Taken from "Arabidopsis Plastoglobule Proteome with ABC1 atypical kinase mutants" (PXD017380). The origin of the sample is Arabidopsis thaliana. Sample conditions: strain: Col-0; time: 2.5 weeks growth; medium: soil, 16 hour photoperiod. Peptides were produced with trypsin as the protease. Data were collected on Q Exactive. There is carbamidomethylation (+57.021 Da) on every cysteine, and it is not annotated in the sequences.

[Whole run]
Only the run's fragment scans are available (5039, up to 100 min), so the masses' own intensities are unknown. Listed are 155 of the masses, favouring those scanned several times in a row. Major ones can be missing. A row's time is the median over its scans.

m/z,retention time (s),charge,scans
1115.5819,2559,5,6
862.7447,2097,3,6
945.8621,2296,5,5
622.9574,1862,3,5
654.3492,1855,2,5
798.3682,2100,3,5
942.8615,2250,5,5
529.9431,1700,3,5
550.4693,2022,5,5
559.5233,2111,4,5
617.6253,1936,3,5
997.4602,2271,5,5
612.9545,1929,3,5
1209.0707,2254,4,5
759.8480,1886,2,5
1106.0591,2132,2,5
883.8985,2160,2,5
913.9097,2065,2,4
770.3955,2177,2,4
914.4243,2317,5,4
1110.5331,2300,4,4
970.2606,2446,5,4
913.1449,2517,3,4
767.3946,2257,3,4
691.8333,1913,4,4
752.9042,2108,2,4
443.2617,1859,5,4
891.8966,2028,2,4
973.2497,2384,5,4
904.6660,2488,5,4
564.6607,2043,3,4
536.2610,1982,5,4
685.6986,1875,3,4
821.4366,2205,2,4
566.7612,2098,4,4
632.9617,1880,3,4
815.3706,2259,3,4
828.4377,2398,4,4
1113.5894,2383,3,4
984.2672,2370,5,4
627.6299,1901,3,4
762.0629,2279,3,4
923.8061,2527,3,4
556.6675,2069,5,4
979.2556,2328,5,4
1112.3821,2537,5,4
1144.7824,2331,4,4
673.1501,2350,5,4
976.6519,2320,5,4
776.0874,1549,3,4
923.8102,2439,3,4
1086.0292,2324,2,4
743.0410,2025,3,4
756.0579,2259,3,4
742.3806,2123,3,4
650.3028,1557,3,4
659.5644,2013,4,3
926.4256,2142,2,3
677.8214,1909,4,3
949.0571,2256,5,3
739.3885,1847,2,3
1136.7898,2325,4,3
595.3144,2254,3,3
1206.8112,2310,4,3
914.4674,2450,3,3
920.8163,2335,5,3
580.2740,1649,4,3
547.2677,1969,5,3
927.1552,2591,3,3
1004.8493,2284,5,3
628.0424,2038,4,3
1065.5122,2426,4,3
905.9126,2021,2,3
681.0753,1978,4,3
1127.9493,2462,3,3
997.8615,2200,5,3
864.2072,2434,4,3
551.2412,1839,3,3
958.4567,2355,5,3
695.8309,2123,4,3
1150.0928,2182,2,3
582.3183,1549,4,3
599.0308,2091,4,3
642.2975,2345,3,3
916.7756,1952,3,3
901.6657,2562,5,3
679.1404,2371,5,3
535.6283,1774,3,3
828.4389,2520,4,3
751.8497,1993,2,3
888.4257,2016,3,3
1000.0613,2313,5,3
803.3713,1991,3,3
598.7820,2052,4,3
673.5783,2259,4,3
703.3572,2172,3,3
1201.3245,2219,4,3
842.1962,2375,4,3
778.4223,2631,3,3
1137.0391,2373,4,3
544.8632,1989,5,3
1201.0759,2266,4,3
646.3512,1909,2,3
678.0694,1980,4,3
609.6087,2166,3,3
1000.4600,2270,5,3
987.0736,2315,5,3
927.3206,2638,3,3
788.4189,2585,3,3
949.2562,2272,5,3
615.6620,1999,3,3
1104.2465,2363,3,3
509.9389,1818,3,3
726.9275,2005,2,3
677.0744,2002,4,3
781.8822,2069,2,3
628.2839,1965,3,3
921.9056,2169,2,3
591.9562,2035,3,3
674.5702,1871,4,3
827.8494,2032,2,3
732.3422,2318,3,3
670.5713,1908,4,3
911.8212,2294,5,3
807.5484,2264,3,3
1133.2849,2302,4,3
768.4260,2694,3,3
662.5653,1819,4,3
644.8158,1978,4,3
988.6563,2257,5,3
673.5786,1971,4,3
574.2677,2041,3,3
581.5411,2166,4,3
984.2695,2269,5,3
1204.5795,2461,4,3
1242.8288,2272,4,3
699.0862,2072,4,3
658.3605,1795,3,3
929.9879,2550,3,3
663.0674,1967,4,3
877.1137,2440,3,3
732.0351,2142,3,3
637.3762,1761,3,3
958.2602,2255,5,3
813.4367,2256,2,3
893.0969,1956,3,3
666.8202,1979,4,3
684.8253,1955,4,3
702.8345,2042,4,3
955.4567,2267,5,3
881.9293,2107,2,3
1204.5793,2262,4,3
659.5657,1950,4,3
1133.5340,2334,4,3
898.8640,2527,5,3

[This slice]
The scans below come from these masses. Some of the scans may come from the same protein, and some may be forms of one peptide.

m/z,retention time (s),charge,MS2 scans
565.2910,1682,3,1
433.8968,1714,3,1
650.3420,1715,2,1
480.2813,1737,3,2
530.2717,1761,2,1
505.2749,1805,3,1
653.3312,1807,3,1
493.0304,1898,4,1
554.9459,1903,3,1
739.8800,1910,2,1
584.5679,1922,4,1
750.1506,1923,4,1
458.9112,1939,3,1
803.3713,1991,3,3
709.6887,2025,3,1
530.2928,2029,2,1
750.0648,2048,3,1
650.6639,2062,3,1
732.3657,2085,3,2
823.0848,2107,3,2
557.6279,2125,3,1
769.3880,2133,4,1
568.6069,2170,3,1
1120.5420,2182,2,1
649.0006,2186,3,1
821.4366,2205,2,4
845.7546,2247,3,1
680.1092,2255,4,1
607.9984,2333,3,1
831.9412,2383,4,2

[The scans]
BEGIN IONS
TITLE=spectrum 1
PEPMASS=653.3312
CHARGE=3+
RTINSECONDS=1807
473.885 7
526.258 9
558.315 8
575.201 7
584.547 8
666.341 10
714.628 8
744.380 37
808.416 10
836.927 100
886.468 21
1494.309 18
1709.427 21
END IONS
Best hit: GEVGQGVSEFRPSPLENR
Match probability: 90%
Close rivals: nothing close
Interpreted peaks:
666.341,y11^2
744.380,y13^2
808.416,y14^2
836.927,y15^2
886.468,y16^2

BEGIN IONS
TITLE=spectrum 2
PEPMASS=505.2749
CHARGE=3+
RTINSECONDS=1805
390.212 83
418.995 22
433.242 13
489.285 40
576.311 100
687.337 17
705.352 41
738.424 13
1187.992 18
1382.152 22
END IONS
Best hit: VKYLFSAESVSQR
Match probability: 90%
Close rivals: nothing close
Interpreted peaks:
390.212,y3
489.285,y4
576.311,y5
687.337,y6-18
705.352,y6
738.424,b6

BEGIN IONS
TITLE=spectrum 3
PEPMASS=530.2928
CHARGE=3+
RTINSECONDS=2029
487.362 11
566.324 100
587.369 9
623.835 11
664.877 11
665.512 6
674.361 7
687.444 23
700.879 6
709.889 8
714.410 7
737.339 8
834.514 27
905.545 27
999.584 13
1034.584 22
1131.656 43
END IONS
Best hit: GLATDPEAFAELKVK
Match probability: 99%
Close rivals: nothing close
Interpreted peaks:
487.362,y4
566.324,y10^2
623.835,y11^2
674.361,y12^2
687.444,y6
700.879,y13-18^2
709.889,y13^2
737.339,b8-18
834.514,y7
905.545,y8
1034.584,y9
1131.656,y10

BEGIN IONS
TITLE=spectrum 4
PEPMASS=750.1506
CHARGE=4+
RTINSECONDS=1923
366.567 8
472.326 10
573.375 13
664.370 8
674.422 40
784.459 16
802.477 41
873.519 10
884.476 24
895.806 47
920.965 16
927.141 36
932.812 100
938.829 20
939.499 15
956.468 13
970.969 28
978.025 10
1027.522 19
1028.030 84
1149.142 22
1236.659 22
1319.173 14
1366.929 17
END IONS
Best hit: ALQNTCLK[Methyl]TWGGRPENVNAAQTTLLAR
Match probability: 35%
Close rivals: nothing close
Interpreted peaks:
472.326,y4
573.375,y5
674.422,y6
802.477,y7
873.519,y8
884.476,y17^2
895.806,y24^3
920.965,b16^2
1027.522,b18^2

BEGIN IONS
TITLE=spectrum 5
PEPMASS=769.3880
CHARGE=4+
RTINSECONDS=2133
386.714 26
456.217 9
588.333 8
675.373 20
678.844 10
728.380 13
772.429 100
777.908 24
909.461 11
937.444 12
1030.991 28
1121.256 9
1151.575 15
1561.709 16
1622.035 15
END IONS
Best hit: IVFKN[Deamidated]NAGYPHNVVFDEDEIPSGVDVAK
Match probability: 30%
Close rivals: IVFKNN[Deamidated]AGYPHNVVFDEDEIPSGVDVAK 30%; IVFKNNAGYPHN[Deamidated]VVFDEDEIPSGVDVAK 25%
Interpreted peaks (best match):
386.714,y8^2
588.333,y6
675.373,y7
678.844,b12^2
728.380,b13^2
772.429,y8
777.908,b14^2
1030.991,b18^2

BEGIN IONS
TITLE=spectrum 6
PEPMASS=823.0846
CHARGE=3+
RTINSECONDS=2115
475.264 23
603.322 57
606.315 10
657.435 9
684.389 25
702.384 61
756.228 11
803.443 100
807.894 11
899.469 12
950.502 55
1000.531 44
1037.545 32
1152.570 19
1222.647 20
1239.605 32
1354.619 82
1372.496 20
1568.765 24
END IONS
Best hit: VKVDEISQTIDSDSFTVQNSVR
Match probability: 99%
Close rivals: nothing close
Interpreted peaks:
475.264,y4
603.322,y5
606.315,b11-17^2
684.389,b6
702.384,y6
803.443,y7
899.469,b8
950.502,y8
1000.531,b9
1037.545,y9
1152.570,y10
1239.605,y11
1354.619,y12
1568.765,y14

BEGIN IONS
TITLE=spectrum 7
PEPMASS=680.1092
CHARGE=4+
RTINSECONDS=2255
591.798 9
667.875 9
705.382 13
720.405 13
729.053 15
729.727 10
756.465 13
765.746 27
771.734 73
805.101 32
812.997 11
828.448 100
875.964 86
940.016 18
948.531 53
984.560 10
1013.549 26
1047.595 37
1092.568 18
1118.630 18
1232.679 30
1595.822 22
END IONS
Best hit: AYAVEASFKGVNFTNAVIDRVNFGK
Match probability: 90%
Close rivals: nothing close
Interpreted peaks:
720.405,y6
771.734,y21^3
828.448,y23^3
875.964,y16^2
940.016,y17^2
948.531,y8
1013.549,y18^2
1047.595,y9
1092.568,y20^2
1118.630,y10
1232.679,y11

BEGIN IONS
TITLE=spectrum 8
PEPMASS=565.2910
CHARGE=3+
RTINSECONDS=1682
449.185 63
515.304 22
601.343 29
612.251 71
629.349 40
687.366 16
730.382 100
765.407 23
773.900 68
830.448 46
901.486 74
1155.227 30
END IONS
Best hit: FSSDLDKATQNQLAR
Match probability: 99%
Close rivals: nothing close
Interpreted peaks:
515.304,y9^2
601.343,y5
629.349,y11^2
730.382,y13^2
773.900,y14^2
830.448,y7
901.486,y8

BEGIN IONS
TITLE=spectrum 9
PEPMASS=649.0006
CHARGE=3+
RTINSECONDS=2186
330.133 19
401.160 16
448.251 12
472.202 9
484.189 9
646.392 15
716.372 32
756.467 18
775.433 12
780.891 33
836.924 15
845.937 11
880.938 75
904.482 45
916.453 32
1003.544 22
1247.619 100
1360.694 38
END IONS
Best hit: LAAEEAIEDVEETERLK
Match probability: 99%
Close rivals: nothing close
Interpreted peaks:
330.133,int. AEE
646.392,y5
716.372,y12^2
775.433,y6
780.891,y13^2
880.938,y15^2
904.482,y7
916.453,y16^2
1003.544,y8
1247.619,y10
1360.694,y11

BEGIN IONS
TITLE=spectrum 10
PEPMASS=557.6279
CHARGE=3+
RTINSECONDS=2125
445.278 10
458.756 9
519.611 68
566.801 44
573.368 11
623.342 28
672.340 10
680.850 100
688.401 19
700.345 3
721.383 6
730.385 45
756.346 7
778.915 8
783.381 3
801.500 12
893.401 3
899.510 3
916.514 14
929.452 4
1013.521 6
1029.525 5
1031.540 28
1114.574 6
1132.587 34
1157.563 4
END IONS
Best hit: GGPVDLTDDLDKLQGK
Match probability: 99%
Close rivals: nothing close
Interpreted peaks:
445.278,y4
458.756,y8^2
519.611,y14^3
566.801,y10^2
573.368,y5
623.342,y11^2
672.340,y12-17^2
680.850,y12^2
688.401,y6
721.383,y13-18^2
730.385,y13^2
778.915,y14^2
916.514,y8
1013.521,y9-18
1031.540,y9
1114.574,y10-18
1132.587,y10

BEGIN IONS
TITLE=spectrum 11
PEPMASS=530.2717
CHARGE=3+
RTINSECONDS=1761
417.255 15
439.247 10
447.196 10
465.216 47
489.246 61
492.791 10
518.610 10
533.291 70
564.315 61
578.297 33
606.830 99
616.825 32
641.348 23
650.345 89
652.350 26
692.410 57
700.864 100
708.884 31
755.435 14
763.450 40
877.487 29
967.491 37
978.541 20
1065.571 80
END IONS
Best hit: STTSFSTNAKFEIR
Match probability: 99%
Close rivals: nothing close
Interpreted peaks:
439.247,y7^2
533.291,y9^2
564.315,y4
606.830,y10^2
650.345,y11^2
692.410,y5
700.864,y12^2
763.450,y6
877.487,y7
978.541,y8
1065.571,y9

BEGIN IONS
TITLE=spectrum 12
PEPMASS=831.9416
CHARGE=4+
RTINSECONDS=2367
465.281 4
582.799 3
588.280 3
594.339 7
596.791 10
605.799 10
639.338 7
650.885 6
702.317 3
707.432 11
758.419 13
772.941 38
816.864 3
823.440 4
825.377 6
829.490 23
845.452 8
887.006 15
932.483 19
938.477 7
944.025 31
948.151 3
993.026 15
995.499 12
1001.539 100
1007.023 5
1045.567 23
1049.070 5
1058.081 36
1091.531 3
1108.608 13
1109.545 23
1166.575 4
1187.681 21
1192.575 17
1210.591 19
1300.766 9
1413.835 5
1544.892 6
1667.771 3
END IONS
Best hit: SLPVDSAN[Deamidated]QNPVSEIDLELVTEAATWLRKK
Match probability: 25%
Close rivals: SLPVDSANQN[Deamidated]PVSEIDLELVTEAATWLRKK 25%; SLPVDSANQ[Deamidated]NPVSEIDLELVTEAATWLRKK 5%
Interpreted peaks (best match):
772.941,y13^2
829.490,y14^2
887.006,y15^2
938.477,y25^3
1544.892,y13
1667.771,b16

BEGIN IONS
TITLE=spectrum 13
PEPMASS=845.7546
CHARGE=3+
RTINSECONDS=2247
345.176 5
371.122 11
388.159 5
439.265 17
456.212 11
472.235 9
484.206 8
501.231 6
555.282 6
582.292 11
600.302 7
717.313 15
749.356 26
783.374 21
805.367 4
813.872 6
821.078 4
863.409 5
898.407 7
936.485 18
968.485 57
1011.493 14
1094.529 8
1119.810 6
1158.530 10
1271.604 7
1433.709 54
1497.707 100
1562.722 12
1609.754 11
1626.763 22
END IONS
Best hit: QDSGLVPIVEPEIM[Oxidation]LDGEHGIDR
Match probability: 90%
Close rivals: nothing close
Interpreted peaks:
371.122,b4-17
484.206,b5-17
501.231,b5
582.292,b6-18
600.302,b6
749.356,y13^2
783.374,y7
805.367,y14-17^2
813.872,y14^2
863.409,y15^2
898.407,y8
936.485,y17-64^2
968.485,y17^2
1011.493,y9
1094.529,y10-64
1158.530,y10
1271.604,y11
1433.709,y13-64
1497.707,y13
1626.763,y14

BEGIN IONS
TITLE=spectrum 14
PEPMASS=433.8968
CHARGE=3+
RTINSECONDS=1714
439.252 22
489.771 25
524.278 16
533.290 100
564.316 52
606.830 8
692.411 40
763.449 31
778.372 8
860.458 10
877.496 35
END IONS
Against scan 11, the neutral mass is about 289.12 Da lighter. Shared peaks include scan 11's y4, y5, y6, y7, y7^2, y9^2 and y10^2.
Best hit: SFSTNAKFEIR
Match probability: 99%
Close rivals: nothing close
Interpreted peaks:
439.252,y7^2
489.771,y8^2
524.278,y9-18^2
533.290,y9^2
564.316,y4
606.830,y10^2
692.411,y5
763.449,y6
860.458,y7-17
877.496,y7

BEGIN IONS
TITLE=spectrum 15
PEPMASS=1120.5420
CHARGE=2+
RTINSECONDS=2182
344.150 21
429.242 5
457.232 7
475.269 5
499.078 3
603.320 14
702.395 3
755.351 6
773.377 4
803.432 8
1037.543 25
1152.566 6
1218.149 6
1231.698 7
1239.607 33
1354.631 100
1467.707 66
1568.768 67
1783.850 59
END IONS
Against scan 6, the neutral mass is about 227.16 Da lighter. The peaks in common include scan 6's y5, y6, y7, y9, y10, y11, y12 and y14. Moved by the same mass: that scan's b6 to 457.232 (b4 here), b9 to 773.377 (b7 here).
Best hit: VDEISQTIDSDSFTVQNSVR
Match probability: 99%
Close rivals: nothing close
Interpreted peaks:
344.150,b3
457.232,b4
475.269,y4
603.320,y5
702.395,y6
755.351,b7-18
773.377,b7
803.432,y7
1037.543,y9
1152.566,y10
1239.607,y11
1354.631,y12
1467.707,y13
1568.768,y14
1783.850,y16

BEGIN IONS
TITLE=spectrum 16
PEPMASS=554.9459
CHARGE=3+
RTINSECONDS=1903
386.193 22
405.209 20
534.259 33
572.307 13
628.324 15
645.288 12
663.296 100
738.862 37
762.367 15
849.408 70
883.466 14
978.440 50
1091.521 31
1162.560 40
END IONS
Best hit: SVADKAIESVEETER
Match probability: 99%
Close rivals: nothing close
Interpreted peaks:
405.209,y3
534.259,y4
572.307,b6
645.288,y5-18
663.296,y5
738.862,y13^2
762.367,y6
849.408,y7
883.466,b9-18
978.440,y8
1091.521,y9
1162.560,y10

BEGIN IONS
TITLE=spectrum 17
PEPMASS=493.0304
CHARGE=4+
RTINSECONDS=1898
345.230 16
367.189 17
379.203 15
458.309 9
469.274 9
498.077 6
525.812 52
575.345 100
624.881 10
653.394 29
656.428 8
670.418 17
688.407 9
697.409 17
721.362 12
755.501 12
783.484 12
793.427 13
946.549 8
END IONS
Best hit: SKYPTSGVVLRPGFIYGK
Match probability: 90%
Close rivals: nothing close
Interpreted peaks:
379.203,b3
469.274,y8^2
525.812,y9^2
575.345,y10^2
624.881,y11^2
653.394,y12^2
688.407,y13-17^2
721.362,b7

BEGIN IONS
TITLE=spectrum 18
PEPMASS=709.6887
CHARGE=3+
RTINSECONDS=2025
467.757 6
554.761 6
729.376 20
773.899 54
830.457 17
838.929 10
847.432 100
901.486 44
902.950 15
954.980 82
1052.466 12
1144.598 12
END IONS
Relative to scan 8, this peptide measures about 433.19 Da heavier. The peaks in common include scan 8's y7, y8 and y14^2.
Best hit: AFSQFSSDLDKATQNQLAR
Match probability: 90%
Close rivals: nothing close
Interpreted peaks:
773.899,y14^2
830.457,y7
838.929,y15-17^2
847.432,y15^2
901.486,y8
902.950,y16-17^2
954.980,y17^2
1144.598,y10

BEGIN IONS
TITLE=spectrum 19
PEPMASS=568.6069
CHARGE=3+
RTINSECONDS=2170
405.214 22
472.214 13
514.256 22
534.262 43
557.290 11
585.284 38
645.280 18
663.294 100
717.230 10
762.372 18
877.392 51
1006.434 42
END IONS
Compared with scan 9, this peptide measures about 241.18 Da lighter. Moved by the same mass: scan 9's y5 to 405.214 (y3 here), y6 to 534.262 (y4 here), y7 to 663.294 (y5 here), y8 to 762.372 (y6 here), y10 to 1006.434 (y8 here).
Best hit: LAAEEAIEDVEETER
Match probability: 99%
Close rivals: nothing close
Interpreted peaks:
405.214,y3
514.256,b5
534.262,y4
585.284,b6
645.280,y5-18
663.294,y5
762.372,y6
877.392,y7
1006.434,y8

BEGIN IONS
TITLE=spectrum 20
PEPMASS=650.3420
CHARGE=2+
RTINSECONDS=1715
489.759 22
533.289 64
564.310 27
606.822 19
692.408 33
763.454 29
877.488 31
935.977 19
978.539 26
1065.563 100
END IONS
Same neutral mass as scan 14, in a different charge state and at about the same time. The peaks in common include scan 14's y4, y5, y6, y7, y9^2 and y10^2.
Best hit: SFSTNAKFEIR
Match probability: 99%
Close rivals: nothing close
Interpreted peaks:
533.289,y9^2
564.310,y4
606.822,y10^2
692.408,y5
763.454,y6
877.488,y7
978.539,y8
1065.563,y9

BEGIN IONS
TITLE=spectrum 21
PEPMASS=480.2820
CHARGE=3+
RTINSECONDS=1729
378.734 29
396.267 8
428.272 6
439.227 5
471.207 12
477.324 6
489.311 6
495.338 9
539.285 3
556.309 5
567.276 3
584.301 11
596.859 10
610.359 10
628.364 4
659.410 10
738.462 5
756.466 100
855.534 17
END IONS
Best hit: VEQNIVPGIKVDK
Match probability: 90%
Close rivals: nothing close
Interpreted peaks:
378.734,y7^2
428.272,y8^2
489.311,y4
556.309,a5
567.276,b5-17
584.301,b5
596.859,y11-18^2
610.359,int. PGIKVD
659.410,y6
738.462,y7-18
756.466,y7
855.534,y8

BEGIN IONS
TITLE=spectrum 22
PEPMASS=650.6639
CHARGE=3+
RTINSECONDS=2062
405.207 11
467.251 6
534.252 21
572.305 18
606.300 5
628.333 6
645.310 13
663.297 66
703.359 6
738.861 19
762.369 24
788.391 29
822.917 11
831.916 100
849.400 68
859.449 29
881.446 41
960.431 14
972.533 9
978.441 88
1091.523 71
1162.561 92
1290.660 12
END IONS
Relative to scan 16, the neutral mass is about 287.15 Da heavier. The peaks in common include scan 16's y4, y5, y6, y7, y8, y9, y10 and y13^2. Shifted by that mass: that scan's b6 to 859.449 (b9 here).
Best hit: STVSVADKAIESVEETER
Match probability: 99%
Close rivals: nothing close
Interpreted peaks:
405.207,y3
534.252,y4
663.297,y5
738.861,y13^2
762.369,y6
788.391,y14^2
822.917,y15-18^2
831.916,y15^2
849.400,y7
859.449,b9
881.446,y16^2
960.431,y8-18
972.533,b10
978.441,y8
1091.523,y9
1162.561,y10
1290.660,y11

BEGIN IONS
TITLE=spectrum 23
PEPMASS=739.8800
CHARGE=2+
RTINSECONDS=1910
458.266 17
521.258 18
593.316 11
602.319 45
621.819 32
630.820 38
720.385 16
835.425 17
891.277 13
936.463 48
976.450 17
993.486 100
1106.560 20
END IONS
Best hit: FAGPLGTNSISTN[Deamidated]AK
Match probability: 50%
Close rivals: FAGPLGTN[Deamidated]SISTNAK 45%
Interpreted peaks (best match):
521.258,y5
593.316,y12-18^2
602.319,y12^2
621.819,y13-18^2
630.820,y13^2
835.425,y8
936.463,y9
976.450,y10-17
993.486,y10
1106.560,y11

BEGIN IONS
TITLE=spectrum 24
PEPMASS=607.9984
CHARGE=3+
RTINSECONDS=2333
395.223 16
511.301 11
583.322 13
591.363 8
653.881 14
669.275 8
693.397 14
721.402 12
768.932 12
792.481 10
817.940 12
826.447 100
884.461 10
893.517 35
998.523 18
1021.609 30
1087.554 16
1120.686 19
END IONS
Best hit: GIDTEWVKTVNLAFTK
Match probability: 99%
Close rivals: nothing close
Interpreted peaks:
395.223,y3
511.301,y9^2
653.881,y11^2
693.397,y6
768.932,y13^2
792.481,y7
817.940,y14-17^2
826.447,y14^2
893.517,y8
1021.609,y9
1120.686,y10

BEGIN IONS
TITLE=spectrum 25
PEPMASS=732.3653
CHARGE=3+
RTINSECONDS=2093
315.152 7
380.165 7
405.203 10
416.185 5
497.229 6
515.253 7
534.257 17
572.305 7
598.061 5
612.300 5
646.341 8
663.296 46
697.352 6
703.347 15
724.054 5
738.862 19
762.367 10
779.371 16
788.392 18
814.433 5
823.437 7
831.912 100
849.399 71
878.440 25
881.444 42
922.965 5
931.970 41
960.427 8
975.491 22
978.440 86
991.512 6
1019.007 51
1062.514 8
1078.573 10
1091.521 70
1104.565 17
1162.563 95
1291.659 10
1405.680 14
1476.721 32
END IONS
Against scan 22, the neutral mass is about 245.10 Da heavier. Recurring here: that scan's y7, y8, y9, y10, y13^2, y14^2, y15^2 and y16^2. Shifted by that mass: scan 22's b9 to 1104.565 (b12 here).
Best hit: ASSSTVSVADKAIESVEETER
Match probability: 99%
Close rivals: nothing close
Interpreted peaks:
405.203,y3
416.185,b5-18
515.253,b6-18
534.257,y4
663.296,y5
703.347,y12^2
738.862,y13^2
762.367,y6
788.392,y14^2
831.912,y15^2
849.399,y7
881.444,y16^2
922.965,y17-18^2
931.970,y17^2
960.427,y8-18
975.491,y18^2
978.440,y8
1019.007,y19^2
1062.514,y20^2
1091.521,y9
1104.565,b12
1162.563,y10
1405.680,y12
1476.721,y13

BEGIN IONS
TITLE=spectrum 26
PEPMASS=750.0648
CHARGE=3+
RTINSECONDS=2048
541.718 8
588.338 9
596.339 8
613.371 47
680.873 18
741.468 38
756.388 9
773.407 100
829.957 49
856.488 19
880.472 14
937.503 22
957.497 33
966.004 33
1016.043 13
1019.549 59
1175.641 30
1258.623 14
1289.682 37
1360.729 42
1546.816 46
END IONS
Best hit: AFVGNTIGQANGVYDKPLDLR
Match probability: 99%
Close rivals: nothing close
Interpreted peaks:
596.339,y5-17
613.371,y5
680.873,y12^2
741.468,y6
773.407,y14^2
829.957,y15^2
856.488,y7
880.472,y16^2
937.503,y17^2
957.497,y18-17^2
966.004,y18^2
1019.549,y8
1175.641,y10
1289.682,y11
1360.729,y12

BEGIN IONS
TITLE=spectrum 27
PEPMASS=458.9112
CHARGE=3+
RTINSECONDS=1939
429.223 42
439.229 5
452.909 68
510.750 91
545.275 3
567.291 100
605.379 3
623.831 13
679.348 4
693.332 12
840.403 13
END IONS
Best hit: QLLYFDRYTR
Match probability: 99%
Close rivals: nothing close
Interpreted peaks:
429.223,y6^2
439.229,y3
452.909,prec-18^3
510.750,y7^2
567.291,y8^2
623.831,y9^2
693.332,y5-17
840.403,y6-17

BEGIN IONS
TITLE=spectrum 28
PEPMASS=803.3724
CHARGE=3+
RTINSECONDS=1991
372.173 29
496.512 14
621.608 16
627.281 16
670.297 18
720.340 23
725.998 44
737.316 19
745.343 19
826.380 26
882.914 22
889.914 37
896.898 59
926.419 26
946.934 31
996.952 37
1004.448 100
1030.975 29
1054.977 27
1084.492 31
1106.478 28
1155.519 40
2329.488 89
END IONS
Best hit: LADTPCVVVTSKFGWSANM[Oxidation]ER and an aluminium ion in place of three protons (+23.958 Da), position not fixed by the fragments
Match probability: 40%
Close rivals: nothing close
Interpreted peaks:
826.380,y14^2
946.934,y16-18^2
1004.448,y17^2
1054.977,y18^2

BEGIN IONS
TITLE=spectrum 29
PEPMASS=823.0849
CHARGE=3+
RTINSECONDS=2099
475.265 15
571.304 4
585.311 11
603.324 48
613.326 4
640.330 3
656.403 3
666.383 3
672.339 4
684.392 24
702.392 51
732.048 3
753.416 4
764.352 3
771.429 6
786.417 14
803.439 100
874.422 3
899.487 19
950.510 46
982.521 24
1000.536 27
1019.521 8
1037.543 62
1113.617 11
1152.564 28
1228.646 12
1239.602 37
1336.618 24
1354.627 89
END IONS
Same precursor as scan 6 and at about the same time. Recurring here: scan 6's y5, y6, y7, y8, y9, y10, y11 and y12.
Best hit: VKVDEISQTIDSDSFTVQNSVR
Match probability: 99%
Close rivals: nothing close
Interpreted peaks:
475.265,y4
585.311,y5-18
603.324,y5
656.403,a6
666.383,b6-18
684.392,b6
702.392,y6
753.416,b7-18
771.429,b7
786.417,y7-17
803.439,y7
874.422,b16-18^2
899.487,b8
950.510,y8
982.521,b9-18
1000.536,b9
1037.543,y9
1113.617,b10
1152.564,y10
1228.646,b11
1239.602,y11
1336.618,y12-18
1354.627,y12

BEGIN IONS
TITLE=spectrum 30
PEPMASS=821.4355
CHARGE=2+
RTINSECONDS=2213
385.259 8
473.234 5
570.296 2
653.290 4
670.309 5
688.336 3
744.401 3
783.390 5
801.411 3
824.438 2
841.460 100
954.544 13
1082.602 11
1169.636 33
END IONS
Best hit: TSGNLSQIPPFDIPR
Match probability: 90%
Close rivals: nothing close
Interpreted peaks:
385.259,y3
473.234,b5
570.296,int. PPFDI
688.336,b7
744.401,y6
801.411,b8
824.438,y7-17
841.460,y7
954.544,y8
1082.602,y9
1169.636,y10

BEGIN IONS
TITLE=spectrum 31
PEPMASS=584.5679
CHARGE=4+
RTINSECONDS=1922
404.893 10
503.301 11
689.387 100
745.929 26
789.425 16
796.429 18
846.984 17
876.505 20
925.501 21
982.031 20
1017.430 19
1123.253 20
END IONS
Best hit: FAGPLGTNSISTNAKFEIRSPK
Match probability: 90%
Close rivals: nothing close
Interpreted peaks:
689.387,y12^2
745.929,y13^2
876.505,y7
925.501,y17^2
982.031,y18^2

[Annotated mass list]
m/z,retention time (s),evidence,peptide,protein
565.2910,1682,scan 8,FSSDLDKATQNQLAR,atpA
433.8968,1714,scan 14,SFSTNAKFEIR,PAP1
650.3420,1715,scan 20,SFSTNAKFEIR,PAP1
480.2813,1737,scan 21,VEQNIVPGIKVDK,FBA2 (or a close relative)
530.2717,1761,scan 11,STTSFSTNAKFEIR,PAP1
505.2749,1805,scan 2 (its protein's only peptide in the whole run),VKYLFSAESVSQR,VHA-F (rests on one peptide)
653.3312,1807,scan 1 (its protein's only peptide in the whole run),GEVGQGVSEFRPSPLENR,Initiation factor 4F subunit (DUF1350) (Q9M236) (rests on one peptide)
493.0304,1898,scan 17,SKYPTSGVVLRPGFIYGK,At1g32220
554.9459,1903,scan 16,SVADKAIESVEETER,PAP1
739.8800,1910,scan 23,FAGPLGTNSISTN[Deamidated]AK (site uncertain),PAP2
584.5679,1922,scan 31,FAGPLGTNSISTNAKFEIRSPK,PAP2
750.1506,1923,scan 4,ALQNTCLK[Methyl]TWGGRPENVNAAQTTLLAR (only a guess),"FBA2, if the peptide is right"
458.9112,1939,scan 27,QLLYFDRYTR,At5g05200
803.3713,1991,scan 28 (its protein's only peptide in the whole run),LADTPCVVVTSKFGWSANM[Oxidation]ER with an aluminium ion in place of three protons (+23.958 Da); the site is not settled (only a guess),"HSP90-7, if the peptide is right (rests on one peptide)"
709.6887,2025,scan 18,AFSQFSSDLDKATQNQLAR,atpA
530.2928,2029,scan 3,GLATDPEAFAELKVK,LHCB1.1 (or a close relative)
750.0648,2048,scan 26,AFVGNTIGQANGVYDKPLDLR,TL17
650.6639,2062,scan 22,STVSVADKAIESVEETER,PAP1
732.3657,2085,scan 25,ASSSTVSVADKAIESVEETER,PAP1
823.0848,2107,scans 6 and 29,VKVDEISQTIDSDSFTVQNSVR,PAP1
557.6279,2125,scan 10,GGPVDLTDDLDKLQGK,PAP6
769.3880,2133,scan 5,IVFKN[Deamidated]NAGYPHNVVFDEDEIPSGVDVAK (site uncertain),DRT112
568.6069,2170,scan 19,LAAEEAIEDVEETER,PAP2
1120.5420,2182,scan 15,VDEISQTIDSDSFTVQNSVR,PAP1
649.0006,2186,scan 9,LAAEEAIEDVEETERLK,PAP2
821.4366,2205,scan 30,TSGNLSQIPPFDIPR,PAP6
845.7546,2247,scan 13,QDSGLVPIVEPEIM[Oxidation]LDGEHGIDR,FBA1
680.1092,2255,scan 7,AYAVEASFKGVNFTNAVIDRVNFGK,TL17
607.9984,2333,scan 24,GIDTEWVKTVNLAFTK,At4g02530
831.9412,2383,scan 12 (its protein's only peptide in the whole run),SLPVDSAN[Deamidated]QNPVSEIDLELVTEAATWLRKK (only a guess),"ITPK4, if the peptide is right (rests on one peptide)"

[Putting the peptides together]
- Scans 6, 11, 14, 15, 16, 20, 22, 25 and 29: 7 peptides of Probable plastid-lipid-associated protein 1, chloroplastic (PAP1, O81439). These scans cover residues 73-93, 168-189 and 195-208 of its 318 residues.
- Scans 7 and 26: 2 peptides of Thylakoid lumenal 17.4 kDa protein, chloroplastic (TL17, P81760). These scans cover residues 95-115 and 154-178 of its 236 residues.
- Scans 8 and 18: 2 peptides of ATP synthase subunit alpha, chloroplastic (atpA, P56757). These scans cover residues 395-413 of its 507 residues.
- Scans 9, 19, 23 and 31: 4 peptides of Probable plastid-lipid-associated protein 2, chloroplastic (PAP2, O49629). These scans cover residues 71-87 and 182-203 of its 310 residues.
- Scans 10 and 30: 2 peptides of Plastid-lipid-associated protein 6, chloroplastic (PAP6, Q9LW57). These scans cover residues 123-138 and 229-243 of its 284 residues.